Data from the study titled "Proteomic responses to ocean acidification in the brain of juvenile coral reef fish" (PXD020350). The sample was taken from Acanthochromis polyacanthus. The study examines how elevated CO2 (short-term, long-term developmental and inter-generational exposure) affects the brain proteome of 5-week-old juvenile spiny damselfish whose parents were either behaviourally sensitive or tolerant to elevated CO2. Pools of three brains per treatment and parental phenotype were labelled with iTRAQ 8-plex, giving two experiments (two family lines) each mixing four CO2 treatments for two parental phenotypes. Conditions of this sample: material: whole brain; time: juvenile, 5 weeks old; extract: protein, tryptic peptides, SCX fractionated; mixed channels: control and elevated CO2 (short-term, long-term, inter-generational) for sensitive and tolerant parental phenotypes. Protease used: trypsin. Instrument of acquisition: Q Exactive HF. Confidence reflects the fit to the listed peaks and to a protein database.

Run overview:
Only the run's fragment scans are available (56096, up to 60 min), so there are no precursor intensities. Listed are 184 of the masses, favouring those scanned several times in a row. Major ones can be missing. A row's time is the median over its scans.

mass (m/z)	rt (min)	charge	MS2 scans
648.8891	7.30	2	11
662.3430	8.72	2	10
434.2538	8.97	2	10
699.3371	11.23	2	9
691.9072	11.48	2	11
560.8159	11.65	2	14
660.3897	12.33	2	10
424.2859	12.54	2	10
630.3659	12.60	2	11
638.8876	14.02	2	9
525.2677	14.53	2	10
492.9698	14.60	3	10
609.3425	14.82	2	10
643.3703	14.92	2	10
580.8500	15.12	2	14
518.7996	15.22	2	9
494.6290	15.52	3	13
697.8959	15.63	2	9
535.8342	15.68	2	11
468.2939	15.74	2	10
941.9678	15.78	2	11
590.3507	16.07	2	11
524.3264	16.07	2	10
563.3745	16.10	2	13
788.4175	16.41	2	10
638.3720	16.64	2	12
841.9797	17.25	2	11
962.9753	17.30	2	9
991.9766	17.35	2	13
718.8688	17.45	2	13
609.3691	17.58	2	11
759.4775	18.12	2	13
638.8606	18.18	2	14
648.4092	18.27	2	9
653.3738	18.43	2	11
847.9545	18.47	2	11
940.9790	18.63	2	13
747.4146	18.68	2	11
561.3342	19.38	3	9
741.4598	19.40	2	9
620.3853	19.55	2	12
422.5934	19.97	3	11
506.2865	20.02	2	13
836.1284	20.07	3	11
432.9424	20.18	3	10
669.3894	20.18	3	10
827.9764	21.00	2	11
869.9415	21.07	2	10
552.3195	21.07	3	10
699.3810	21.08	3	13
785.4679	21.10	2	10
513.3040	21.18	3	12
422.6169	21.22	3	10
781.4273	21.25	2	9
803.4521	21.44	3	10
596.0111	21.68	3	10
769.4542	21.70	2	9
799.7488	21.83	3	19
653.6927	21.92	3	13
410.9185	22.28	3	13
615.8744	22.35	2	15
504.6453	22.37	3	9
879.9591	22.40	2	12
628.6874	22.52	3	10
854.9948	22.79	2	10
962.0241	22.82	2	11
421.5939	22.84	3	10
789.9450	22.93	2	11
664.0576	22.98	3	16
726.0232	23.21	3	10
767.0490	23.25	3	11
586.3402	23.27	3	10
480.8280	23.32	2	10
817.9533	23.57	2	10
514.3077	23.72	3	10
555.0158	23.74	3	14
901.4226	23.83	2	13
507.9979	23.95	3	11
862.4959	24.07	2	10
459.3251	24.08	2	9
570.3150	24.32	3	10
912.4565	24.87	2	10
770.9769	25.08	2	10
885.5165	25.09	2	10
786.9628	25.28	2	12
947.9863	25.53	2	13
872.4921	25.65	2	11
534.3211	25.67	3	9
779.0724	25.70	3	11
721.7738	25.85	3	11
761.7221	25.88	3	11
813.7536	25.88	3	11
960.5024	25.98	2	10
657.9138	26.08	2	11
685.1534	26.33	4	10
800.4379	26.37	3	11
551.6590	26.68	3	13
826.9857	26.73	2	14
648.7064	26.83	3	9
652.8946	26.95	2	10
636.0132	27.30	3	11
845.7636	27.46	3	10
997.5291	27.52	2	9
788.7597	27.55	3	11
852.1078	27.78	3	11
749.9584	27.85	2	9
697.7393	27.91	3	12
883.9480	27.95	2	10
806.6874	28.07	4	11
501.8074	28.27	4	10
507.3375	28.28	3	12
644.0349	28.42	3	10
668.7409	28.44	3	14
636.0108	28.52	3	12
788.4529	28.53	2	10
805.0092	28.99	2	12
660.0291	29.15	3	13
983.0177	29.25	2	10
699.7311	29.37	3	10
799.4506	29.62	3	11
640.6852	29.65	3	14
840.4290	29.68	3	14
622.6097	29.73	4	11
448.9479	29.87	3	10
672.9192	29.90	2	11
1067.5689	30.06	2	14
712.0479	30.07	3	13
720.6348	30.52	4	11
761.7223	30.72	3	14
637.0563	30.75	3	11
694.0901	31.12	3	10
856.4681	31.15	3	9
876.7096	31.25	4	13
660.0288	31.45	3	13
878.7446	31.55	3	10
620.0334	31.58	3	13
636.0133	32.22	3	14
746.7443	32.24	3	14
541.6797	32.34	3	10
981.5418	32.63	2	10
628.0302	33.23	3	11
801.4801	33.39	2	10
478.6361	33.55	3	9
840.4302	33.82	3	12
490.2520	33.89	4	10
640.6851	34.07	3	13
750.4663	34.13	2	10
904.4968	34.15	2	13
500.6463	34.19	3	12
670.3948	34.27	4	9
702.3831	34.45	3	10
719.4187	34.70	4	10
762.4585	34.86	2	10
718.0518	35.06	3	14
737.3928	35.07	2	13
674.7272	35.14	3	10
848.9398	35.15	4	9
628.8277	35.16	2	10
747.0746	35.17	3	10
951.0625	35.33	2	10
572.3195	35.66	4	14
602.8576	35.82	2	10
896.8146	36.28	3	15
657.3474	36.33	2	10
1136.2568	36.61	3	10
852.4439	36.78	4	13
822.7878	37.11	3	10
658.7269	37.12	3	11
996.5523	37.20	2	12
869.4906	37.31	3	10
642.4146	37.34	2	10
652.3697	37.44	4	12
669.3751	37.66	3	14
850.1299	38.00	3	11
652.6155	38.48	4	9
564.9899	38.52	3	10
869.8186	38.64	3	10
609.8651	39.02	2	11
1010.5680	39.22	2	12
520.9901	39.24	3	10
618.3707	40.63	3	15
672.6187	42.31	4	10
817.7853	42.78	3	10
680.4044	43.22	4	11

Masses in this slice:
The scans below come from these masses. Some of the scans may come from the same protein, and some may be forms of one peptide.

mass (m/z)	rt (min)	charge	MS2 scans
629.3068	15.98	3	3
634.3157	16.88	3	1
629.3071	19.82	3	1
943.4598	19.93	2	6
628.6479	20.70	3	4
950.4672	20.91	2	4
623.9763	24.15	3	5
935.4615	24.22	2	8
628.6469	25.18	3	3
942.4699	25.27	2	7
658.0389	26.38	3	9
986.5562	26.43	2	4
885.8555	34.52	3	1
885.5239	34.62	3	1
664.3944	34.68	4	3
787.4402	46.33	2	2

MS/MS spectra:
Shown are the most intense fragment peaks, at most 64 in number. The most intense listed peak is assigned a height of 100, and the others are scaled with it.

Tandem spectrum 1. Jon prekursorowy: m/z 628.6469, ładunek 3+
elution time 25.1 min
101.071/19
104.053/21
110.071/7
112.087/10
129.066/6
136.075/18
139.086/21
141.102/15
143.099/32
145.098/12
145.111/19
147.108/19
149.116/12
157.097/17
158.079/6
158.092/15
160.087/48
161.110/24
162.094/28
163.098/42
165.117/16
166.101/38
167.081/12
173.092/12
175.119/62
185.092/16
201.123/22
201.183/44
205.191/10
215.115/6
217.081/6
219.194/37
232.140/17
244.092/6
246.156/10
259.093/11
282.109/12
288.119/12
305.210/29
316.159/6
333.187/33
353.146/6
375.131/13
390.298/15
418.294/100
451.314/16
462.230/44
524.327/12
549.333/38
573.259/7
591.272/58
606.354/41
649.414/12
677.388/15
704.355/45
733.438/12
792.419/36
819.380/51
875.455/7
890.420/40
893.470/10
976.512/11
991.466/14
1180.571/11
Putative peptide: (itraq8)-IMGADTTADLEETGR
Posterior probability: 99%
From: a variant or close relative of ATP synthase subunit alpha (A0A3Q1HKS8)
Fragment ions:
m/z 101.071: internal GA-CO
m/z 104.053: imm M
m/z 112.087: imm R-NH3
m/z 129.066: internal GA
m/z 145.098: internal TA-CO
m/z 158.092: y_1-NH3+
m/z 173.092: internal TA
m/z 175.119: y_1+
m/z 215.115: y_2-NH3+
m/z 217.081: internal DT
m/z 232.140: y_2+
m/z 244.092: internal GAD
m/z 259.093: internal EE
m/z 288.119: internal ADT
m/z 305.210: whole tag
m/z 316.159: y_3-NH3+
m/z 333.187: y_3+
m/z 375.131: internal MGAD
m/z 390.298: a_1+
m/z 418.294: b_1+
m/z 462.230: y_4+
m/z 549.333: b_2+
m/z 573.259: y_5-H2O+
m/z 591.272: y_5+
m/z 606.354: b_3+
m/z 677.388: b_4+
m/z 704.355: y_6+
m/z 792.419: b_5+
m/z 819.380: y_7+
m/z 875.455: b_6-H2O+
m/z 890.420: y_8+
m/z 893.470: b_6+
m/z 976.512: b_7-H2O+
m/z 991.466: y_9+
m/z 1180.571: b_9+

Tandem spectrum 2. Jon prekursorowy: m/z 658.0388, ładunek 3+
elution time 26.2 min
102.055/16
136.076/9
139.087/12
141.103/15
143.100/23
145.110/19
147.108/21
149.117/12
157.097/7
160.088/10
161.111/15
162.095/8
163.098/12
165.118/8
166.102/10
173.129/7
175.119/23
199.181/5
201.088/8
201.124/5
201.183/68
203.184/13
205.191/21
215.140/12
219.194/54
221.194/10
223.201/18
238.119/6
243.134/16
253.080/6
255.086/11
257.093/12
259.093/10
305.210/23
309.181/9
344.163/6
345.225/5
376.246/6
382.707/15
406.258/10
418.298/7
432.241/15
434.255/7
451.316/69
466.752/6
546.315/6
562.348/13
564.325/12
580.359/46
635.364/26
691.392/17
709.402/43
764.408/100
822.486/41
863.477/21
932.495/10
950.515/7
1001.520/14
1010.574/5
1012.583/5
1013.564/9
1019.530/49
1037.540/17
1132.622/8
Putative peptide: (itraq8)-TGTAEVSSILEEK(itraq8)
Posterior probability: 99%
From: ATP synthase subunit alpha (A0A3Q1HKS8)
Fragment ions:
m/z 102.055: imm E
m/z 173.129: internal SI-CO
m/z 201.088: internal AE
m/z 201.124: internal SI
m/z 215.140: internal LE-CO
m/z 243.134: internal LE
m/z 259.093: internal EE
m/z 305.210: whole tag
m/z 406.258: b_1+
m/z 451.316: y_1+
m/z 546.315: b_3-H2O+
m/z 562.348: y_2-H2O+
m/z 564.325: b_3+
m/z 580.359: y_2+
m/z 635.364: b_4+
m/z 691.392: y_3-H2O+
m/z 709.402: y_3+
m/z 764.408: b_5+
m/z 822.486: y_4+
m/z 863.477: b_6+
m/z 932.495: b_7-H2O+
m/z 950.515: b_7+
m/z 1019.530: b_8-H2O+
m/z 1037.540: b_8+
m/z 1132.622: b_9-H2O+

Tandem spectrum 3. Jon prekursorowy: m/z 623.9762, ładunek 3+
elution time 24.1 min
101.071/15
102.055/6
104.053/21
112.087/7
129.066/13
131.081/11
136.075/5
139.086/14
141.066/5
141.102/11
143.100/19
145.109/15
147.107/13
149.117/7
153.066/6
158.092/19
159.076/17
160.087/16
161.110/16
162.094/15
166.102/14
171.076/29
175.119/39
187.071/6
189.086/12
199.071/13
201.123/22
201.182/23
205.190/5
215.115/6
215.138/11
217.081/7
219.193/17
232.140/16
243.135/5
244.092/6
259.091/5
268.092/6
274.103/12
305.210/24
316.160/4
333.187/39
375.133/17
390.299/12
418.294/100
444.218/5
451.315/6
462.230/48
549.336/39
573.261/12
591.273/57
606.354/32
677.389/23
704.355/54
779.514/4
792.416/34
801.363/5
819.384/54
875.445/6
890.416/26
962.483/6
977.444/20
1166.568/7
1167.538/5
Putative peptide: (itraq8)-IMGADTSADLEETGR
Posterior probability: 99%
From: ATP synthase subunit alpha (A0A3Q1HKS8)
Fragment ions:
m/z 101.071: internal GA-CO
m/z 102.055: imm E
m/z 104.053: imm M
m/z 112.087: imm R-NH3
m/z 129.066: internal GA
m/z 131.081: internal SA-CO
m/z 141.066: internal SA-H2O
m/z 158.092: y_1-NH3+
m/z 159.076: internal SA
m/z 171.076: internal TS-H2O
m/z 175.119: y_1+
m/z 187.071: internal AD
m/z 189.086: internal TS
m/z 199.071: internal DT-H2O
m/z 215.115: y_2-NH3+
m/z 215.138: internal LE-CO
m/z 217.081: internal DT
m/z 232.140: y_2+
m/z 243.135: internal LE
m/z 244.092: internal GAD
m/z 259.091: internal EE
m/z 274.103: internal SAD
m/z 305.210: whole tag
m/z 316.160: y_3-NH3+
m/z 333.187: y_3+
m/z 375.133: internal MGAD
m/z 390.299: a_1+
m/z 418.294: b_1+
m/z 444.218: y_4-H2O+
m/z 462.230: y_4+
m/z 549.336: b_2+
m/z 573.261: y_5-H2O+
m/z 591.273: y_5+
m/z 606.354: b_3+
m/z 677.389: b_4+
m/z 704.355: y_6+
m/z 792.416: b_5+
m/z 801.363: y_7-H2O+
m/z 819.384: y_7+
m/z 875.445: b_6-H2O+
m/z 890.416: y_8+
m/z 962.483: b_7-H2O+
m/z 977.444: y_9+
m/z 1166.568: b_9+

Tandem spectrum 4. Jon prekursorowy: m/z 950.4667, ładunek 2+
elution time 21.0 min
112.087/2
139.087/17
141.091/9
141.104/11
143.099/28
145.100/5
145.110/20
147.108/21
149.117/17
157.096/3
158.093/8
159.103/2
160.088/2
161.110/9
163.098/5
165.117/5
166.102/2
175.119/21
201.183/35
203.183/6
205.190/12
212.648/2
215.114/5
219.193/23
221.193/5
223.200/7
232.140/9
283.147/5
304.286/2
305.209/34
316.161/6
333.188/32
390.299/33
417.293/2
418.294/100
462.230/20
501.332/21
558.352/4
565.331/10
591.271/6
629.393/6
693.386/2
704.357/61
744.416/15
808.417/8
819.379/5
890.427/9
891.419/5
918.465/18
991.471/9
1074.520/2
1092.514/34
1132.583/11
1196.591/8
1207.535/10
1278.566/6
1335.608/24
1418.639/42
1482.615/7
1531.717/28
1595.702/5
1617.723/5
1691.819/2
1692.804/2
Compared with scan 1, the neutral mass is about 16.00 Da heavier. Shared peaks include scan 1's y_2+, y_3+, y_4+, y_5+, y_6+, y_7+, y_8+ and y_9+. Shifted by that mass: that scan's b_2+ to 565.331, b_4+ to 693.386, b_5+ to 808.417, b_9+ to 1196.591.
Putative peptide: (itraq8)-IM(ox)GADTTADLEETGR
Posterior probability: 99%
From: a variant or close relative of ATP synthase subunit alpha (A0A3Q1HKS8)
Fragment ions:
m/z 112.087: imm R-NH3
m/z 158.093: y_1-NH3+
m/z 175.119: y_1+
m/z 215.114: y_2-NH3+
m/z 232.140: y_2+
m/z 305.209: whole tag
m/z 316.161: y_3-NH3+
m/z 333.188: y_3+
m/z 390.299: a_1+
m/z 418.294: b_1+
m/z 462.230: y_4+
m/z 501.332: b_2-CH4SO+
m/z 558.352: b_3-CH4SO+
m/z 565.331: b_2+
m/z 591.271: y_5+
m/z 629.393: b_4-CH4SO+
m/z 693.386: b_4+
m/z 704.357: y_6+
m/z 744.416: b_5-CH4SO+
m/z 808.417: b_5+
m/z 819.379: y_7+
m/z 890.427: y_8+
m/z 918.465: p-CH4SO++
m/z 991.471: y_9+
m/z 1074.520: y_10-H2O+
m/z 1092.514: y_10+
m/z 1132.583: b_9-CH4SO+
m/z 1196.591: b_9+
m/z 1207.535: y_11+
m/z 1278.566: y_12+
m/z 1335.608: y_13+
m/z 1418.639: y_14-CH4SO+
m/z 1482.615: y_14+

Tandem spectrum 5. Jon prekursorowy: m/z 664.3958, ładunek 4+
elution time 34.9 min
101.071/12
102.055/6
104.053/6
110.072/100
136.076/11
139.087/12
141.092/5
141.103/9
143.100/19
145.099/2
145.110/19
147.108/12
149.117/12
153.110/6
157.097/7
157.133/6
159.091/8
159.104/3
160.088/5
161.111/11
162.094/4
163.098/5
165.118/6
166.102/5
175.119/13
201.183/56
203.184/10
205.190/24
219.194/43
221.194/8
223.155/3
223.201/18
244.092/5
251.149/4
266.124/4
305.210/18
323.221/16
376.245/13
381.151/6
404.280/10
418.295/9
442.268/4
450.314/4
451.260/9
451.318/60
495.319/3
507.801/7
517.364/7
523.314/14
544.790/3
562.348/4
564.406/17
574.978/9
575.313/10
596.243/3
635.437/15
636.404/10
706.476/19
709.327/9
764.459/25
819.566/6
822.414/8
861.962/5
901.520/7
Putative peptide: (itraq8)-AFLQHILSQHQDLLAAIK(itraq8)
Posterior probability: 99%
From: a variant or close relative of ATP synthase subunit alpha (A0A3Q1HKS8)
Fragment ions:
m/z 101.071: imm Q
m/z 110.072: imm H
m/z 305.210: whole tag
m/z 376.245: b_1+
m/z 381.151: internal HQD
m/z 442.268: internal ILSQ
m/z 451.260: b_5++
m/z 451.318: y_1+
m/z 495.319: a_2+
m/z 507.801: b_6++
m/z 523.314: b_2+
m/z 564.406: y_2+
m/z 574.978: b_12+++
m/z 575.313: b_12+++ isotope
m/z 635.437: y_3+
m/z 636.404: b_3+
m/z 706.476: y_4+
m/z 764.459: b_4+
m/z 819.566: y_5+
m/z 861.962: b_12++
m/z 901.520: b_5+

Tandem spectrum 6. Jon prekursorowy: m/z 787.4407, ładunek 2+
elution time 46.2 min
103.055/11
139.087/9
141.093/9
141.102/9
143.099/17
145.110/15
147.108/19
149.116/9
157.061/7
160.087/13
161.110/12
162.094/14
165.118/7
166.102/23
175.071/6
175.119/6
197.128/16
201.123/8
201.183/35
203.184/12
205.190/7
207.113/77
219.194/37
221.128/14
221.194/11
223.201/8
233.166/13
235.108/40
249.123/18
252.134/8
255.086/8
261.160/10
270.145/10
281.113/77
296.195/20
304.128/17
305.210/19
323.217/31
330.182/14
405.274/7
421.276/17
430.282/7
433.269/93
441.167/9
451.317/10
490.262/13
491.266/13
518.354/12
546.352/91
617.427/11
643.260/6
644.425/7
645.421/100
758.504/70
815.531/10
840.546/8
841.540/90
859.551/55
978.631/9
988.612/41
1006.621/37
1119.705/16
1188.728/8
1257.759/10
Putative peptide: (itraq8)-QIVLTFLSSFD
Posterior probability: 99%
From: a variant or close relative of ATP synthase subunit alpha (A0A3Q1HKS8)
Fragment ions:
m/z 157.061: internal SS-H2O
m/z 175.071: internal SS
m/z 201.123: internal LS
m/z 207.113: internal SF-CO
m/z 221.128: internal TF-CO
m/z 233.166: internal FL-CO
m/z 235.108: internal SF
m/z 249.123: internal TF
m/z 261.160: internal FL
m/z 281.113: y_2+
m/z 305.210: whole tag
m/z 405.274: a_1+
m/z 433.269: b_1+
m/z 518.354: a_2+
m/z 546.352: b_2+
m/z 617.427: a_3+
m/z 645.421: b_3+
m/z 758.504: b_4+
m/z 841.540: b_5-H2O+
m/z 859.551: b_5+
m/z 978.631: a_6+
m/z 988.612: b_6-H2O+
m/z 1006.621: b_6+
m/z 1119.705: b_7+
m/z 1188.728: b_8-H2O+

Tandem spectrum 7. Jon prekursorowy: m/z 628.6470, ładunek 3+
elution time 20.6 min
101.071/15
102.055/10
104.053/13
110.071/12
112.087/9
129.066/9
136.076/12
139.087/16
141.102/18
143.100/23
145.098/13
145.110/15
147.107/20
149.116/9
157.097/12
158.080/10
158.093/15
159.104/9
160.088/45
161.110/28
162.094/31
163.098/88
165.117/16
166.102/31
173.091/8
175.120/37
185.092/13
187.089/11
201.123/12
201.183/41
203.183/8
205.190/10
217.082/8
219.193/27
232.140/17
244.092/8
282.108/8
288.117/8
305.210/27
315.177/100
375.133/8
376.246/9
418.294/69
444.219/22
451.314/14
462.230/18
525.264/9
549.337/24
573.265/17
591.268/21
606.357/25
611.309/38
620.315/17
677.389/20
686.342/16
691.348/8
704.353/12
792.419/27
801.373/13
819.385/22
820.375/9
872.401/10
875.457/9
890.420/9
The same precursor as scan 1, but 4 min earlier. Recurring here: that scan's b_5+, y_1+, y_2+, y_4+, y_5+, y_6+, y_7+ and y_8+.
Putative peptide: (itraq8)-IMGADTTADLEETGR
Posterior probability: 99%
From: a variant or close relative of ATP synthase subunit alpha (A0A3Q1HKS8)
Fragment ions:
m/z 101.071: internal GA-CO
m/z 102.055: imm E
m/z 104.053: imm M
m/z 112.087: imm R-NH3
m/z 129.066: internal GA
m/z 145.098: internal TA-CO
m/z 158.093: y_1-NH3+
m/z 173.091: internal TA
m/z 175.120: y_1+
m/z 217.082: internal DT
m/z 232.140: y_2+
m/z 244.092: internal GAD
m/z 288.117: internal ADT
m/z 305.210: whole tag
m/z 315.177: y_3-H2O+
m/z 375.133: internal MGAD
m/z 418.294: b_1+
m/z 444.219: y_4-H2O+
m/z 462.230: y_4+
m/z 549.337: b_2+
m/z 573.265: y_5-H2O+
m/z 591.268: y_5+
m/z 606.357: b_3+
m/z 677.389: b_4+
m/z 686.342: y_6-H2O+
m/z 704.353: y_6+
m/z 792.419: b_5+
m/z 801.373: y_7-H2O+
m/z 819.385: y_7+
m/z 872.401: y_8-H2O+
m/z 875.457: b_6-H2O+
m/z 890.420: y_8+

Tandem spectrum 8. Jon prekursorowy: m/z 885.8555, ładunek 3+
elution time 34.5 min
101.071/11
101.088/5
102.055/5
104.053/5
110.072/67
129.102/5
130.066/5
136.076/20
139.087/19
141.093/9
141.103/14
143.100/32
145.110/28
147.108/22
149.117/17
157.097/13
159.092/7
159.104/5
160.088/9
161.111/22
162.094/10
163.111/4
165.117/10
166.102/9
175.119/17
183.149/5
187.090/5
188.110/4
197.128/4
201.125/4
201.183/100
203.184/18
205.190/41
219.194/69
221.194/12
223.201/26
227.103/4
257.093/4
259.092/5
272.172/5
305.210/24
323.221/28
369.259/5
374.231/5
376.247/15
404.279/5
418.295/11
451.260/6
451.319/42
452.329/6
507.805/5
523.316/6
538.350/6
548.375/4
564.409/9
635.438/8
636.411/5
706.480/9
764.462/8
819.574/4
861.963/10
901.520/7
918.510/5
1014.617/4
Putative peptide: (itraq8)-AFLQHILSQHQDLLAAIK(itraq8) isolated at M+1
Posterior probability: 99%
From: a variant or close relative of ATP synthase subunit alpha (A0A3Q1HKS8)
Fragment ions:
m/z 101.071: imm Q
m/z 110.072: imm H
m/z 376.247: b_1+
m/z 451.260: b_5++
m/z 451.319: y_1+
m/z 507.805: b_6++
m/z 523.316: b_2+
m/z 564.409: y_2+
m/z 635.438: y_3+
m/z 636.411: b_3+
m/z 706.480: y_4+
m/z 764.462: b_4+
m/z 819.574: y_5+
m/z 861.963: b_12++
m/z 901.520: b_5+
m/z 918.510: b_13++
m/z 1014.617: b_6+

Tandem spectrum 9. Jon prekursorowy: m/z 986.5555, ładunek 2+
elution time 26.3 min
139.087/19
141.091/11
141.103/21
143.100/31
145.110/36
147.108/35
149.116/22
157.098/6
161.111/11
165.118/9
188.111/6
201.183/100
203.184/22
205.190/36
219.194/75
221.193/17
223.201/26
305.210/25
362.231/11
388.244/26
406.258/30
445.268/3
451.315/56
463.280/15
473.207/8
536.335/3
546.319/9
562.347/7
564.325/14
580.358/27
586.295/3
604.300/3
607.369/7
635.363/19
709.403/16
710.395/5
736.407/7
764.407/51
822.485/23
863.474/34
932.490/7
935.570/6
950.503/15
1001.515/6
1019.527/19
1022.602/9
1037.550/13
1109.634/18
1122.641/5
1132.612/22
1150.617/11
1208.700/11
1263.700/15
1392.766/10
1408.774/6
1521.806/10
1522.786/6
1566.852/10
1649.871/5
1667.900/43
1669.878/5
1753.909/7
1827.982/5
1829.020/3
The same neutral mass as scan 2, in a different charge state and at about the same time. Recurring here: that scan's b_5+, b_6+, b_7+, b_8+, y_1+, y_2+, y_3+ and y_4+.
Putative peptide: (itraq8)-TGTAEVSSILEEK(itraq8)
Posterior probability: 99%
From: ATP synthase subunit alpha (A0A3Q1HKS8)
Fragment ions:
m/z 305.210: whole tag
m/z 406.258: b_1+
m/z 445.268: b_2-H2O+
m/z 451.315: y_1+
m/z 463.280: b_2+
m/z 536.335: a_3+
m/z 546.319: b_3-H2O+
m/z 562.347: y_2-H2O+
m/z 564.325: b_3+
m/z 580.358: y_2+
m/z 607.369: a_4+
m/z 635.363: b_4+
m/z 709.403: y_3+
m/z 736.407: a_5+
m/z 764.407: b_5+
m/z 822.485: y_4+
m/z 863.474: b_6+
m/z 932.490: b_7-H2O+
m/z 935.570: y_5+
m/z 950.503: b_7+
m/z 1019.527: b_8-H2O+
m/z 1022.602: y_6+
m/z 1037.550: b_8+
m/z 1109.634: y_7+
m/z 1132.612: b_9-H2O+
m/z 1150.617: b_9+
m/z 1208.700: y_8+
m/z 1263.700: b_10+
m/z 1392.766: b_11+
m/z 1408.774: y_10+
m/z 1521.806: b_12+
m/z 1566.852: y_12+

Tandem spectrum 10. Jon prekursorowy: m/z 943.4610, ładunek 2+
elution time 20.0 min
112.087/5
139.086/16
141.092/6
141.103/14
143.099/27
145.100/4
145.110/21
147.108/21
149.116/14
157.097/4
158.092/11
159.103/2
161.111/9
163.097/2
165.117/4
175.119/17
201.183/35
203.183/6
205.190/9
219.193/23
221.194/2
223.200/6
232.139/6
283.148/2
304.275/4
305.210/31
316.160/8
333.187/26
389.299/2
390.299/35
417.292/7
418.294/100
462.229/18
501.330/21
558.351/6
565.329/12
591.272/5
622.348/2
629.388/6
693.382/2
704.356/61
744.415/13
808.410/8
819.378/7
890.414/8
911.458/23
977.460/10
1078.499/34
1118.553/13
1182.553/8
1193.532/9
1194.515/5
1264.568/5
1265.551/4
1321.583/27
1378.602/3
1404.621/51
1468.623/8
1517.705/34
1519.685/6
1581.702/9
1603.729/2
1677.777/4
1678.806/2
Against scan 3, the neutral mass is about 16.00 Da heavier. Recurring here: that scan's y_2+, y_3+, y_4+, y_5+, y_6+, y_7+, y_8+ and y_9+. Shifted by that mass: that scan's b_2+ to 565.329, b_3+ to 622.348, b_4+ to 693.382, b_5+ to 808.410, b_9+ to 1182.553.
Putative peptide: (itraq8)-IM(ox)GADTSADLEETGR
Posterior probability: 99%
From: ATP synthase subunit alpha (A0A3Q1HKS8)
Fragment ions:
m/z 112.087: imm R-NH3
m/z 158.092: y_1-NH3+
m/z 175.119: y_1+
m/z 232.139: y_2+
m/z 305.210: whole tag
m/z 316.160: y_3-NH3+
m/z 333.187: y_3+
m/z 390.299: a_1+
m/z 418.294: b_1+
m/z 462.229: y_4+
m/z 501.330: b_2-CH4SO+
m/z 558.351: b_3-CH4SO+
m/z 565.329: b_2+
m/z 591.272: y_5+
m/z 622.348: b_3+
m/z 629.388: b_4-CH4SO+
m/z 693.382: b_4+
m/z 704.356: y_6+
m/z 744.415: b_5-CH4SO+
m/z 808.410: b_5+
m/z 819.378: y_7+
m/z 890.414: y_8+
m/z 911.458: p-CH4SO++
m/z 977.460: y_9+
m/z 1078.499: y_10+
m/z 1118.553: b_9-CH4SO+
m/z 1182.553: b_9+
m/z 1193.532: y_11+
m/z 1264.568: y_12+
m/z 1321.583: y_13+
m/z 1404.621: y_14-CH4SO+
m/z 1468.623: y_14+

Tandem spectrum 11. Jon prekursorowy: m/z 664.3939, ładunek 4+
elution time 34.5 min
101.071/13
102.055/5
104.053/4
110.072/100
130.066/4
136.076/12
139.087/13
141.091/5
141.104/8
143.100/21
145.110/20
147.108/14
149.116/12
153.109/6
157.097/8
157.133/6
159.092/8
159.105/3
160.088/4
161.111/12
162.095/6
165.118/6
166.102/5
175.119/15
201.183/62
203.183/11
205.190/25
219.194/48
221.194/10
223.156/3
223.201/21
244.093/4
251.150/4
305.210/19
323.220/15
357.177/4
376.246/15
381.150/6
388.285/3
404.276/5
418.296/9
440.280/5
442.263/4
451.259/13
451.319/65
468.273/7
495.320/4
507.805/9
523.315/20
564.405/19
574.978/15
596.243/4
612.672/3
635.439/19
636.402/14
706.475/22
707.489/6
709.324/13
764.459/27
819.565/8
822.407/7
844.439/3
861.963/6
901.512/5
Same precursor as scan 5 and at about the same time. Shared peaks include scan 5's b_6++, b_12++, b_12+++, y_1+, y_2+, y_3+, y_4+ and y_5+.
Putative peptide: (itraq8)-AFLQHILSQHQDLLAAIK(itraq8)
Posterior probability: 99%
From: a variant or close relative of ATP synthase subunit alpha (A0A3Q1HKS8)
Fragment ions:
m/z 101.071: imm Q
m/z 110.072: imm H
m/z 223.156: internal HI-CO
m/z 244.093: internal QD
m/z 251.150: internal HI
m/z 305.210: whole tag
m/z 357.177: internal QDL
m/z 376.246: b_1+
m/z 381.150: internal HQD
m/z 442.263: b_5-H2O++
m/z 451.259: b_5++
m/z 451.319: y_1+
m/z 495.320: a_2+
m/z 507.805: b_6++
m/z 523.315: b_2+
m/z 564.405: y_2+
m/z 574.978: b_12+++
m/z 612.672: b_13+++
m/z 635.439: y_3+
m/z 636.402: b_3+
m/z 706.475: y_4+
m/z 764.459: b_4+
m/z 819.565: y_5+
m/z 861.963: b_12++
m/z 901.512: b_5+

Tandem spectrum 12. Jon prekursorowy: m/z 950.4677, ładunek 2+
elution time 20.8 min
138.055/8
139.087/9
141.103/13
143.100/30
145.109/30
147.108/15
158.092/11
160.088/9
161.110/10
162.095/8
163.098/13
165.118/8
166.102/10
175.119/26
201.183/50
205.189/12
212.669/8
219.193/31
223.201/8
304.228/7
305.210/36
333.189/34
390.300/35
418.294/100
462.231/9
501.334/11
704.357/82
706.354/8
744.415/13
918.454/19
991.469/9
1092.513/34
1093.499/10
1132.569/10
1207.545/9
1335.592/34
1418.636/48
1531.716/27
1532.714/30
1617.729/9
The same precursor as scan 4 and at about the same time. Shared peaks include that scan's y_1+, y_3+, y_4+, y_6+, y_9+, y_10+, y_11+ and y_13+.
Putative peptide: (itraq8)-IM(ox)GADTTADLEETGR
Posterior probability: 99%
From: a variant or close relative of ATP synthase subunit alpha (A0A3Q1HKS8)
Fragment ions:
m/z 158.092: y_1-NH3+
m/z 175.119: y_1+
m/z 305.210: whole tag
m/z 333.189: y_3+
m/z 390.300: a_1+
m/z 418.294: b_1+
m/z 462.231: y_4+
m/z 501.334: b_2-CH4SO+
m/z 704.357: y_6+
m/z 744.415: b_5-CH4SO+
m/z 991.469: y_9+
m/z 1092.513: y_10+
m/z 1207.545: y_11+
m/z 1335.592: y_13+
m/z 1418.636: y_14-CH4SO+

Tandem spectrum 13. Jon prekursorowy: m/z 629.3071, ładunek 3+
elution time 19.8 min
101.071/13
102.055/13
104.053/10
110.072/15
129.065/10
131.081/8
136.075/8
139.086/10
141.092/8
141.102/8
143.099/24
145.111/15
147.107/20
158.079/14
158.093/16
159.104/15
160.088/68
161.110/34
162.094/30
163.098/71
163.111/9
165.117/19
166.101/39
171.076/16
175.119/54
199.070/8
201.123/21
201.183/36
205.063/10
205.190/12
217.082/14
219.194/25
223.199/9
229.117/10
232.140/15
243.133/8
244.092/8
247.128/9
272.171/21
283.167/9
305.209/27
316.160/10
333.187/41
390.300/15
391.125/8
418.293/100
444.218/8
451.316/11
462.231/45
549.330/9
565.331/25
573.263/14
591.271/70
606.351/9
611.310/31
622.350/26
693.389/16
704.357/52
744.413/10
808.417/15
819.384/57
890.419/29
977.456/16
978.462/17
The same neutral mass as scan 10, at another charge and at about the same time. Recurring here: that scan's y_2+, y_3+, y_4+, y_5+, y_6+, y_7+, y_8+ and y_9+.
Putative peptide: (itraq8)-IM(ox)GADTSADLEETGR
Posterior probability: 99%
From: ATP synthase subunit alpha (A0A3Q1HKS8)
Fragment ions:
m/z 101.071: internal GA-CO
m/z 102.055: imm E
m/z 104.053: imm M
m/z 129.065: internal GA
m/z 158.093: y_1-NH3+
m/z 175.119: y_1+
m/z 199.070: internal DT-H2O
m/z 201.123: internal DL-CO
m/z 205.063: internal M(ox)G
m/z 217.082: internal DT
m/z 229.117: internal DL
m/z 232.140: y_2+
m/z 243.133: internal LE
m/z 244.092: internal GAD
m/z 305.209: whole tag
m/z 316.160: y_3-NH3+
m/z 333.187: y_3+
m/z 390.300: a_1+
m/z 391.125: internal M(ox)GAD
m/z 418.293: b_1+
m/z 444.218: y_4-H2O+
m/z 462.231: y_4+
m/z 565.331: b_2+
m/z 573.263: y_5-H2O+
m/z 591.271: y_5+
m/z 622.350: b_3+
m/z 693.389: b_4+
m/z 704.357: y_6+
m/z 744.413: b_5-CH4SO+
m/z 808.417: b_5+
m/z 819.384: y_7+
m/z 890.419: y_8+
m/z 977.456: y_9+
m/z 978.462: y_9+ isotope

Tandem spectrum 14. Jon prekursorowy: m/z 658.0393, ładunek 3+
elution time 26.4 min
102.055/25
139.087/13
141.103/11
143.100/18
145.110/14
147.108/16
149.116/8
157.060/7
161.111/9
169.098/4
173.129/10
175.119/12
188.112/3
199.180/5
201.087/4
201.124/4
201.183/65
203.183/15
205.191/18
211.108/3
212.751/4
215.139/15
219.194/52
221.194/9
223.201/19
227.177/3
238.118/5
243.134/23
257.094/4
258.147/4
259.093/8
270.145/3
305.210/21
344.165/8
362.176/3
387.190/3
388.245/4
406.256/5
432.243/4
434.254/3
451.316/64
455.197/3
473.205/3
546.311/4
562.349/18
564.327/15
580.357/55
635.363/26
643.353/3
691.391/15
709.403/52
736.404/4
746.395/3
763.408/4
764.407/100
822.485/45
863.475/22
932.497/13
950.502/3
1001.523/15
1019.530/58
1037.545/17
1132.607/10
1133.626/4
Same neutral mass as scan 9, in a different charge state and at about the same time. The peaks in common include that scan's b_5+, b_6+, b_7+, b_8+, y_1+, y_2+, y_3+ and y_4+.
Putative peptide: (itraq8)-TGTAEVSSILEEK(itraq8)
Posterior probability: 99%
From: ATP synthase subunit alpha (A0A3Q1HKS8)
Fragment ions:
m/z 102.055: imm E
m/z 173.129: internal SI-CO
m/z 201.087: internal AE
m/z 201.124: internal SI
m/z 215.139: internal LE-CO
m/z 243.134: internal LE
m/z 259.093: internal EE
m/z 305.210: whole tag
m/z 406.256: b_1+
m/z 451.316: y_1+
m/z 546.311: b_3-H2O+
m/z 562.349: y_2-H2O+
m/z 564.327: b_3+
m/z 580.357: y_2+
m/z 635.363: b_4+
m/z 691.391: y_3-H2O+
m/z 709.403: y_3+
m/z 746.395: b_5-H2O+
m/z 764.407: b_5+
m/z 822.485: y_4+
m/z 863.475: b_6+
m/z 932.497: b_7-H2O+
m/z 950.502: b_7+
m/z 1019.530: b_8-H2O+
m/z 1037.545: b_8+
m/z 1132.607: b_9-H2O+

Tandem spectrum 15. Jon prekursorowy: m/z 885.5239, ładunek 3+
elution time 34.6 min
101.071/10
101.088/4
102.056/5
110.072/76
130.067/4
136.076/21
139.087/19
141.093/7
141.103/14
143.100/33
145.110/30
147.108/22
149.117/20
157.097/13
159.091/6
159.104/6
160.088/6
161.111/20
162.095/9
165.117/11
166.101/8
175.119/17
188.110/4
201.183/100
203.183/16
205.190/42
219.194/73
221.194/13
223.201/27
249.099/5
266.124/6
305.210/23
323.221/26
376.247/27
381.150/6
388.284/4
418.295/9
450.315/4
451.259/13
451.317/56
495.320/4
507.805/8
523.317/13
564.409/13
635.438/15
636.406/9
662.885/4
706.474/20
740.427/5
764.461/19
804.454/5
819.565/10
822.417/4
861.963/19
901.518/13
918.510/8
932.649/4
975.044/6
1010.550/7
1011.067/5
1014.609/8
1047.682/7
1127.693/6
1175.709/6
The same neutral mass as scan 11, at another charge and at about the same time. The peaks in common include that scan's b_5++, b_6++, b_12++, y_1+, y_2+, y_3+, y_4+ and y_5+.
Putative peptide: (itraq8)-AFLQHILSQHQDLLAAIK(itraq8)
Posterior probability: 99%
From: a variant or close relative of ATP synthase subunit alpha (A0A3Q1HKS8)
Fragment ions:
m/z 101.071: imm Q
m/z 110.072: imm H
m/z 305.210: whole tag
m/z 376.247: b_1+
m/z 381.150: internal HQD
m/z 451.259: b_5++
m/z 451.317: y_1+
m/z 495.320: a_2+
m/z 507.805: b_6++
m/z 523.317: b_2+
m/z 564.409: y_2+
m/z 635.438: y_3+
m/z 636.406: b_3+
m/z 662.885: b_9-H2O++
m/z 706.474: y_4+
m/z 740.427: b_10++
m/z 764.461: b_4+
m/z 804.454: b_11++
m/z 819.565: y_5+
m/z 861.963: b_12++
m/z 901.518: b_5+
m/z 918.510: b_13++
m/z 932.649: y_6+
m/z 975.044: b_14++
m/z 1010.550: b_15++
m/z 1014.609: b_6+
m/z 1047.682: y_7+
m/z 1127.693: b_7+
m/z 1175.709: y_8+

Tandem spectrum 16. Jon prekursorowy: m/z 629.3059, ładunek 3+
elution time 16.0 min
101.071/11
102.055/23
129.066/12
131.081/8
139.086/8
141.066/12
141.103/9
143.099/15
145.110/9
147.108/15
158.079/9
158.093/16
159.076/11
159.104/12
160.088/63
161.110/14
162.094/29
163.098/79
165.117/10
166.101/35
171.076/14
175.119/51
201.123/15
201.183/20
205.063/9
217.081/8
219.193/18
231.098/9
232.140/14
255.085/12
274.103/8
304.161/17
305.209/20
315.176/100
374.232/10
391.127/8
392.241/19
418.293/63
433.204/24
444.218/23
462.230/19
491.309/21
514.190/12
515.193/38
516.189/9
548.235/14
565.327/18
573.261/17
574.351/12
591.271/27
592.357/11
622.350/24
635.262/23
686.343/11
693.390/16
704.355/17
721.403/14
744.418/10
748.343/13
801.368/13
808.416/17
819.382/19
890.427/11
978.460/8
The same precursor as scan 13, but 4 min earlier. Shared peaks include that scan's b_5+, y_1+, y_2+, y_4+, y_5+, y_6+, y_7+ and y_8+.
Putative peptide: (itraq8)-IM(ox)GADTSADLEETGR
Posterior probability: 99%
From: ATP synthase subunit alpha (A0A3Q1HKS8)
Fragment ions:
m/z 102.055: imm E
m/z 158.093: y_1-NH3+
m/z 175.119: y_1+
m/z 232.140: y_2+
m/z 274.103: internal SAD
m/z 305.209: whole tag
m/z 315.176: y_3-H2O+
m/z 391.127: internal M(ox)GAD
m/z 418.293: b_1+
m/z 444.218: y_4-H2O+
m/z 462.230: y_4+
m/z 565.327: b_2+
m/z 573.261: y_5-H2O+
m/z 591.271: y_5+
m/z 622.350: b_3+
m/z 686.343: y_6-H2O+
m/z 693.390: b_4+
m/z 704.355: y_6+
m/z 744.418: b_5-CH4SO+
m/z 801.368: y_7-H2O+
m/z 808.416: b_5+
m/z 819.382: y_7+
m/z 890.427: y_8+

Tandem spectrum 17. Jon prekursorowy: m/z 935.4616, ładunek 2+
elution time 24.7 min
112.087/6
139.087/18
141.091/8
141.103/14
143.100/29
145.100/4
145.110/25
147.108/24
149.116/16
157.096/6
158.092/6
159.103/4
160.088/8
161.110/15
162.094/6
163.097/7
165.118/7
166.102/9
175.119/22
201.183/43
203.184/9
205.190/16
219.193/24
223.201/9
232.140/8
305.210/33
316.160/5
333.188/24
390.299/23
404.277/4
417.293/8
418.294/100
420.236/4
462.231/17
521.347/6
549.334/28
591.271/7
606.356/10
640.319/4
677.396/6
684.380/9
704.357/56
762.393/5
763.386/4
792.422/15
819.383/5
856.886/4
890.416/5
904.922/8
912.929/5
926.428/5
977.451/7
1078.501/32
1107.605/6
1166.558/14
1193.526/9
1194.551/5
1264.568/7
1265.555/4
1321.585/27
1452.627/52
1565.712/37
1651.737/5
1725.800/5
The same neutral mass as scan 3, in a different charge state. The peaks in common include that scan's y_2+, y_3+, y_4+, y_5+, y_6+, y_7+, y_8+ and y_9+.
Putative peptide: (itraq8)-IMGADTSADLEETGR
Posterior probability: 99%
From: ATP synthase subunit alpha (A0A3Q1HKS8)
Fragment ions:
m/z 112.087: imm R-NH3
m/z 158.092: y_1-NH3+
m/z 175.119: y_1+
m/z 232.140: y_2+
m/z 305.210: whole tag
m/z 316.160: y_3-NH3+
m/z 333.188: y_3+
m/z 390.299: a_1+
m/z 418.294: b_1+
m/z 462.231: y_4+
m/z 521.347: a_2+
m/z 549.334: b_2+
m/z 591.271: y_5+
m/z 606.356: b_3+
m/z 677.396: b_4+
m/z 704.357: y_6+
m/z 792.422: b_5+
m/z 819.383: y_7+
m/z 890.416: y_8+
m/z 977.451: y_9+
m/z 1078.501: y_10+
m/z 1166.558: b_9+
m/z 1193.526: y_11+
m/z 1264.568: y_12+
m/z 1321.585: y_13+
m/z 1452.627: y_14+

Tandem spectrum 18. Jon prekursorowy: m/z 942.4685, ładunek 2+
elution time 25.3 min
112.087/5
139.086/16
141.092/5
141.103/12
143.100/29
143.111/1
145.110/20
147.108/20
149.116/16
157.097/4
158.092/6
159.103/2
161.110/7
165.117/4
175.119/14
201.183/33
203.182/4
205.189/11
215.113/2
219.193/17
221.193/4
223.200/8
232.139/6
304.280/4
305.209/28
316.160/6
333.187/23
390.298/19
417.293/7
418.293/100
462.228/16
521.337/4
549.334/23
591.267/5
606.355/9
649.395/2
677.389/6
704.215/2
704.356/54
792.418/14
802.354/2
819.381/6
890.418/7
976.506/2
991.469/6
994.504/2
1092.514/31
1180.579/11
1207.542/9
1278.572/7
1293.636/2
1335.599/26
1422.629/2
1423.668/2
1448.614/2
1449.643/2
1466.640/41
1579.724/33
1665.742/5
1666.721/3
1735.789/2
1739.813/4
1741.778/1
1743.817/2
The same neutral mass as scan 7, in a different charge state, but 5 min later. The peaks in common include scan 7's b_5+, y_1+, y_2+, y_4+, y_5+, y_6+, y_7+ and y_8+.
Putative peptide: (itraq8)-IMGADTTADLEETGR
Posterior probability: 99%
From: a variant or close relative of ATP synthase subunit alpha (A0A3Q1HKS8)
Fragment ions:
m/z 112.087: imm R-NH3
m/z 158.092: y_1-NH3+
m/z 175.119: y_1+
m/z 215.113: y_2-NH3+
m/z 232.139: y_2+
m/z 305.209: whole tag
m/z 316.160: y_3-NH3+
m/z 333.187: y_3+
m/z 390.298: a_1+
m/z 418.293: b_1+
m/z 462.228: y_4+
m/z 521.337: a_2+
m/z 549.334: b_2+
m/z 591.267: y_5+
m/z 606.355: b_3+
m/z 649.395: a_4+
m/z 677.389: b_4+
m/z 704.356: y_6+
m/z 792.418: b_5+
m/z 802.354: y_7-NH3+
m/z 819.381: y_7+
m/z 890.418: y_8+
m/z 976.506: b_7-H2O+
m/z 991.469: y_9+
m/z 994.504: b_7+
m/z 1092.514: y_10+
m/z 1180.579: b_9+
m/z 1207.542: y_11+
m/z 1278.572: y_12+
m/z 1335.599: y_13+
m/z 1448.614: y_14-H2O+
m/z 1466.640: y_14+

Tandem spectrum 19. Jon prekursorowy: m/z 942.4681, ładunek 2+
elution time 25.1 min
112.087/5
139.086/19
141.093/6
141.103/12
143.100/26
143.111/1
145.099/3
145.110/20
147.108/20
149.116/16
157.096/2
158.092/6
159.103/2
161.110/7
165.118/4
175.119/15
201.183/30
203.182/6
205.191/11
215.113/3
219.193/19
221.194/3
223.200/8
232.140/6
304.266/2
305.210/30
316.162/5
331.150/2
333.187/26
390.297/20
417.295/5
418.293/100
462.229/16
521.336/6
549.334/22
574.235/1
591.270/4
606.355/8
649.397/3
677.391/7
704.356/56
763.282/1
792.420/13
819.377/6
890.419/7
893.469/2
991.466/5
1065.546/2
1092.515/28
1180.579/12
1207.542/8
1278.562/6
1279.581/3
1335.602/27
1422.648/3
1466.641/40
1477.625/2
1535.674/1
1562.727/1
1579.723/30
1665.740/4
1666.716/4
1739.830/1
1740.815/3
Same precursor as scan 18 and at about the same time. Recurring here: that scan's y_6+, y_7+, y_8+, y_9+, y_10+, y_11+, y_13+ and y_14+.
Putative peptide: (itraq8)-IMGADTTADLEETGR
Posterior probability: 99%
From: a variant or close relative of ATP synthase subunit alpha (A0A3Q1HKS8)
Fragment ions:
m/z 112.087: imm R-NH3
m/z 158.092: y_1-NH3+
m/z 175.119: y_1+
m/z 215.113: y_2-NH3+
m/z 232.140: y_2+
m/z 305.210: whole tag
m/z 316.162: y_3-NH3+
m/z 333.187: y_3+
m/z 390.297: a_1+
m/z 418.293: b_1+
m/z 462.229: y_4+
m/z 521.336: a_2+
m/z 549.334: b_2+
m/z 591.270: y_5+
m/z 606.355: b_3+
m/z 649.397: a_4+
m/z 677.391: b_4+
m/z 704.356: y_6+
m/z 792.420: b_5+
m/z 819.377: y_7+
m/z 890.419: y_8+
m/z 893.469: b_6+
m/z 991.466: y_9+
m/z 1065.546: b_8+
m/z 1092.515: y_10+
m/z 1180.579: b_9+
m/z 1207.542: y_11+
m/z 1335.602: y_13+
m/z 1466.641: y_14+

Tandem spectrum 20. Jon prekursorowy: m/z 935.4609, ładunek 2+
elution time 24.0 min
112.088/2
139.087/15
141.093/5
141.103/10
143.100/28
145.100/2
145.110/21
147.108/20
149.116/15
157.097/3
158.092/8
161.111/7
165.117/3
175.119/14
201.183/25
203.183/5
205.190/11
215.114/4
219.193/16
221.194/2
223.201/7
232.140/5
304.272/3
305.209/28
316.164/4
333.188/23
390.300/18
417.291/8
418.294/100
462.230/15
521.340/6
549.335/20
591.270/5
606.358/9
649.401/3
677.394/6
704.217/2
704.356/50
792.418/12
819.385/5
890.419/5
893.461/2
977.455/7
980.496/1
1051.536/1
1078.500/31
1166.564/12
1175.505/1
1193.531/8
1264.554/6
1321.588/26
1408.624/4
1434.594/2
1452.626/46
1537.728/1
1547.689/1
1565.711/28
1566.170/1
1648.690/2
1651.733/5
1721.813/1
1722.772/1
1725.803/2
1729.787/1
The same neutral mass as scan 3, in a different charge state and at about the same time. The peaks in common include scan 3's y_2+, y_3+, y_4+, y_5+, y_6+, y_7+, y_8+ and y_9+.
Putative peptide: (itraq8)-IMGADTSADLEETGR
Posterior probability: 99%
From: ATP synthase subunit alpha (A0A3Q1HKS8)
Fragment ions:
m/z 112.088: imm R-NH3
m/z 158.092: y_1-NH3+
m/z 175.119: y_1+
m/z 215.114: y_2-NH3+
m/z 232.140: y_2+
m/z 305.209: whole tag
m/z 316.164: y_3-NH3+
m/z 333.188: y_3+
m/z 390.300: a_1+
m/z 418.294: b_1+
m/z 462.230: y_4+
m/z 521.340: a_2+
m/z 549.335: b_2+
m/z 591.270: y_5+
m/z 606.358: b_3+
m/z 649.401: a_4+
m/z 677.394: b_4+
m/z 704.356: y_6+
m/z 792.418: b_5+
m/z 819.385: y_7+
m/z 890.419: y_8+
m/z 893.461: b_6+
m/z 977.455: y_9+
m/z 980.496: b_7+
m/z 1051.536: b_8+
m/z 1078.500: y_10+
m/z 1166.564: b_9+
m/z 1175.505: y_11-H2O+
m/z 1193.531: y_11+
m/z 1264.554: y_12+
m/z 1321.588: y_13+
m/z 1452.626: y_14+
m/z 1537.728: b_12+

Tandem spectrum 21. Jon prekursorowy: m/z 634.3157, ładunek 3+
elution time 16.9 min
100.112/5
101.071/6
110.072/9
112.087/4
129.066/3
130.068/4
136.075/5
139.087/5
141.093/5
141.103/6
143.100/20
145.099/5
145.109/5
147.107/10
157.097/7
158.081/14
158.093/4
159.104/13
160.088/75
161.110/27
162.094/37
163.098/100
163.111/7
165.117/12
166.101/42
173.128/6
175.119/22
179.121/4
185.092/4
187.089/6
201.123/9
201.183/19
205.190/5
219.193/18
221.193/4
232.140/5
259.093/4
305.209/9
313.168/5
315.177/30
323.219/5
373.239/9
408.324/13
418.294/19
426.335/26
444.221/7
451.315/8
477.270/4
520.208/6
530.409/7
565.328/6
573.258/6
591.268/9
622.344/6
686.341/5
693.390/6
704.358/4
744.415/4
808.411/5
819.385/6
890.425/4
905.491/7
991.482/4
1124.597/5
Putative peptide: (itraq8)-IM(ox)GADTTADLEETGR isolated at M+1
Posterior probability: 99%
From: a variant or close relative of ATP synthase subunit alpha (A0A3Q1HKS8)
Fragment ions:
m/z 112.087: imm R-NH3
m/z 158.093: y_1-NH3+
m/z 175.119: y_1+
m/z 232.140: y_2+
m/z 315.177: y_3-H2O+
m/z 418.294: b_1+
m/z 444.221: y_4-H2O+
m/z 565.328: b_2+
m/z 573.258: y_5-H2O+
m/z 591.268: y_5+
m/z 622.344: b_3+
m/z 686.341: y_6-H2O+
m/z 693.390: b_4+
m/z 704.358: y_6+
m/z 744.415: b_5-CH4SO+
m/z 808.411: b_5+
m/z 819.385: y_7+
m/z 890.425: y_8+
m/z 991.482: y_9+

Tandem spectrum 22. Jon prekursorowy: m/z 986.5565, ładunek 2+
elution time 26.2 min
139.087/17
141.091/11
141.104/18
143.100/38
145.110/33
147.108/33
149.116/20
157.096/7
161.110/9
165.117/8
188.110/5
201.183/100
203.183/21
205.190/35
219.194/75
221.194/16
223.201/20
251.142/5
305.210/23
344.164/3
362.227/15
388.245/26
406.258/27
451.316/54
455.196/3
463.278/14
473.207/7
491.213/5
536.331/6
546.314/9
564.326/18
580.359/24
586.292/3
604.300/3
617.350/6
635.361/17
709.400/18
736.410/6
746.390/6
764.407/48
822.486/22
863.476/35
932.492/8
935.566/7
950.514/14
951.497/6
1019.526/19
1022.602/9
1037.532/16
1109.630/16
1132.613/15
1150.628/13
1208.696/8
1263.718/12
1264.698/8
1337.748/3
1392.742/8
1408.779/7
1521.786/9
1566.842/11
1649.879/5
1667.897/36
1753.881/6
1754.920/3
Same precursor as scan 9 and at about the same time. The peaks in common include scan 9's y_3+, y_4+, y_5+, y_6+, y_7+, y_8+, y_10+ and y_12+.
Putative peptide: (itraq8)-TGTAEVSSILEEK(itraq8)
Posterior probability: 99%
From: ATP synthase subunit alpha (A0A3Q1HKS8)
Fragment ions:
m/z 305.210: whole tag
m/z 406.258: b_1+
m/z 451.316: y_1+
m/z 463.278: b_2+
m/z 536.331: a_3+
m/z 546.314: b_3-H2O+
m/z 564.326: b_3+
m/z 580.359: y_2+
m/z 617.350: b_4-H2O+
m/z 635.361: b_4+
m/z 709.400: y_3+
m/z 736.410: a_5+
m/z 746.390: b_5-H2O+
m/z 764.407: b_5+
m/z 822.486: y_4+
m/z 863.476: b_6+
m/z 932.492: b_7-H2O+
m/z 935.566: y_5+
m/z 950.514: b_7+
m/z 1019.526: b_8-H2O+
m/z 1022.602: y_6+
m/z 1037.532: b_8+
m/z 1109.630: y_7+
m/z 1132.613: b_9-H2O+
m/z 1150.628: b_9+
m/z 1208.696: y_8+
m/z 1263.718: b_10+
m/z 1337.748: y_9+
m/z 1392.742: b_11+
m/z 1408.779: y_10+
m/z 1521.786: b_12+
m/z 1566.842: y_12+

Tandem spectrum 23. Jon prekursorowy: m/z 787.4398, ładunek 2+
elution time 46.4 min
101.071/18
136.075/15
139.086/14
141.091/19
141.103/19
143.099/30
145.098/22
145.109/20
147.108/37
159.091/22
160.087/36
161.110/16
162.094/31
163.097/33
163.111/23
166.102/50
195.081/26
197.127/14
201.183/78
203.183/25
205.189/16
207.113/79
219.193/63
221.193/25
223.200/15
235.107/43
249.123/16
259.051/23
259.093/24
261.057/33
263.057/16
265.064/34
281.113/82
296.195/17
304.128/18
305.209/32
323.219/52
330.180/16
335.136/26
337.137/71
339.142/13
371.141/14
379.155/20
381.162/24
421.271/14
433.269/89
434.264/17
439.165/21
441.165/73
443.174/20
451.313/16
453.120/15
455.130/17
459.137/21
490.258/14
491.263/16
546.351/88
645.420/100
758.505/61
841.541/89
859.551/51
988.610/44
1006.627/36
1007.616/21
The same precursor as scan 6 and at about the same time. Recurring here: scan 6's b_1+, b_2+, b_3+, b_4+, b_5+, b_6+ and y_2+.
Putative peptide: (itraq8)-QIVLTFLSSFD
Posterior probability: 99%
From: a variant or close relative of ATP synthase subunit alpha (A0A3Q1HKS8)
Fragment ions:
m/z 101.071: imm Q
m/z 281.113: y_2+
m/z 305.209: whole tag
m/z 433.269: b_1+
m/z 546.351: b_2+
m/z 645.420: b_3+
m/z 758.505: b_4+
m/z 841.541: b_5-H2O+
m/z 859.551: b_5+
m/z 988.610: b_6-H2O+
m/z 1006.627: b_6+

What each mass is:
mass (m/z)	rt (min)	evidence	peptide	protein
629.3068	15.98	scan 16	(itraq8)-IM(ox)GADTSADLEETGR	ATP synthase subunit alpha (A0A3Q1HKS8)
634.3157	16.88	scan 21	(itraq8)-IM(ox)GADTTADLEETGR isolated at M+1	a variant or close relative of ATP synthase subunit alpha (A0A3Q1HKS8)
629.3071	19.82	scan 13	(itraq8)-IM(ox)GADTSADLEETGR	ATP synthase subunit alpha (A0A3Q1HKS8)
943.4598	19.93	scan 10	(itraq8)-IM(ox)GADTSADLEETGR	ATP synthase subunit alpha (A0A3Q1HKS8)
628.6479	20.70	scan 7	(itraq8)-IMGADTTADLEETGR	a variant or close relative of ATP synthase subunit alpha (A0A3Q1HKS8)
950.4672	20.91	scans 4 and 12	(itraq8)-IM(ox)GADTTADLEETGR	a variant or close relative of ATP synthase subunit alpha (A0A3Q1HKS8)
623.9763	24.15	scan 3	(itraq8)-IMGADTSADLEETGR	ATP synthase subunit alpha (A0A3Q1HKS8)
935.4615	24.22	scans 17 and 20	(itraq8)-IMGADTSADLEETGR	ATP synthase subunit alpha (A0A3Q1HKS8)
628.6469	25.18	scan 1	(itraq8)-IMGADTTADLEETGR	a variant or close relative of ATP synthase subunit alpha (A0A3Q1HKS8)
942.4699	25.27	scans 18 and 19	(itraq8)-IMGADTTADLEETGR	a variant or close relative of ATP synthase subunit alpha (A0A3Q1HKS8)
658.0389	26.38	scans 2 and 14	(itraq8)-TGTAEVSSILEEK(itraq8)	ATP synthase subunit alpha (A0A3Q1HKS8)
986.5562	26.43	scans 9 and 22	(itraq8)-TGTAEVSSILEEK(itraq8)	ATP synthase subunit alpha (A0A3Q1HKS8)
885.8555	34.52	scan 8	(itraq8)-AFLQHILSQHQDLLAAIK(itraq8) isolated at M+1	a variant or close relative of ATP synthase subunit alpha (A0A3Q1HKS8)
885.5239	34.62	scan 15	(itraq8)-AFLQHILSQHQDLLAAIK(itraq8)	a variant or close relative of ATP synthase subunit alpha (A0A3Q1HKS8)
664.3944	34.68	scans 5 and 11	(itraq8)-AFLQHILSQHQDLLAAIK(itraq8)	a variant or close relative of ATP synthase subunit alpha (A0A3Q1HKS8)
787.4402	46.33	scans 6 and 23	(itraq8)-QIVLTFLSSFD	a variant or close relative of ATP synthase subunit alpha (A0A3Q1HKS8)

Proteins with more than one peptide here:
- Scans 1, 2, 3, 4, 5, 6, 7, 8, 9, 10, 11, 12, 13, 14, 15, 16, 17, 18, 19, 20, 21, 22 and 23: 5 peptides of ATP synthase subunit alpha (A0A3Q1HKS8) or of its close relatives.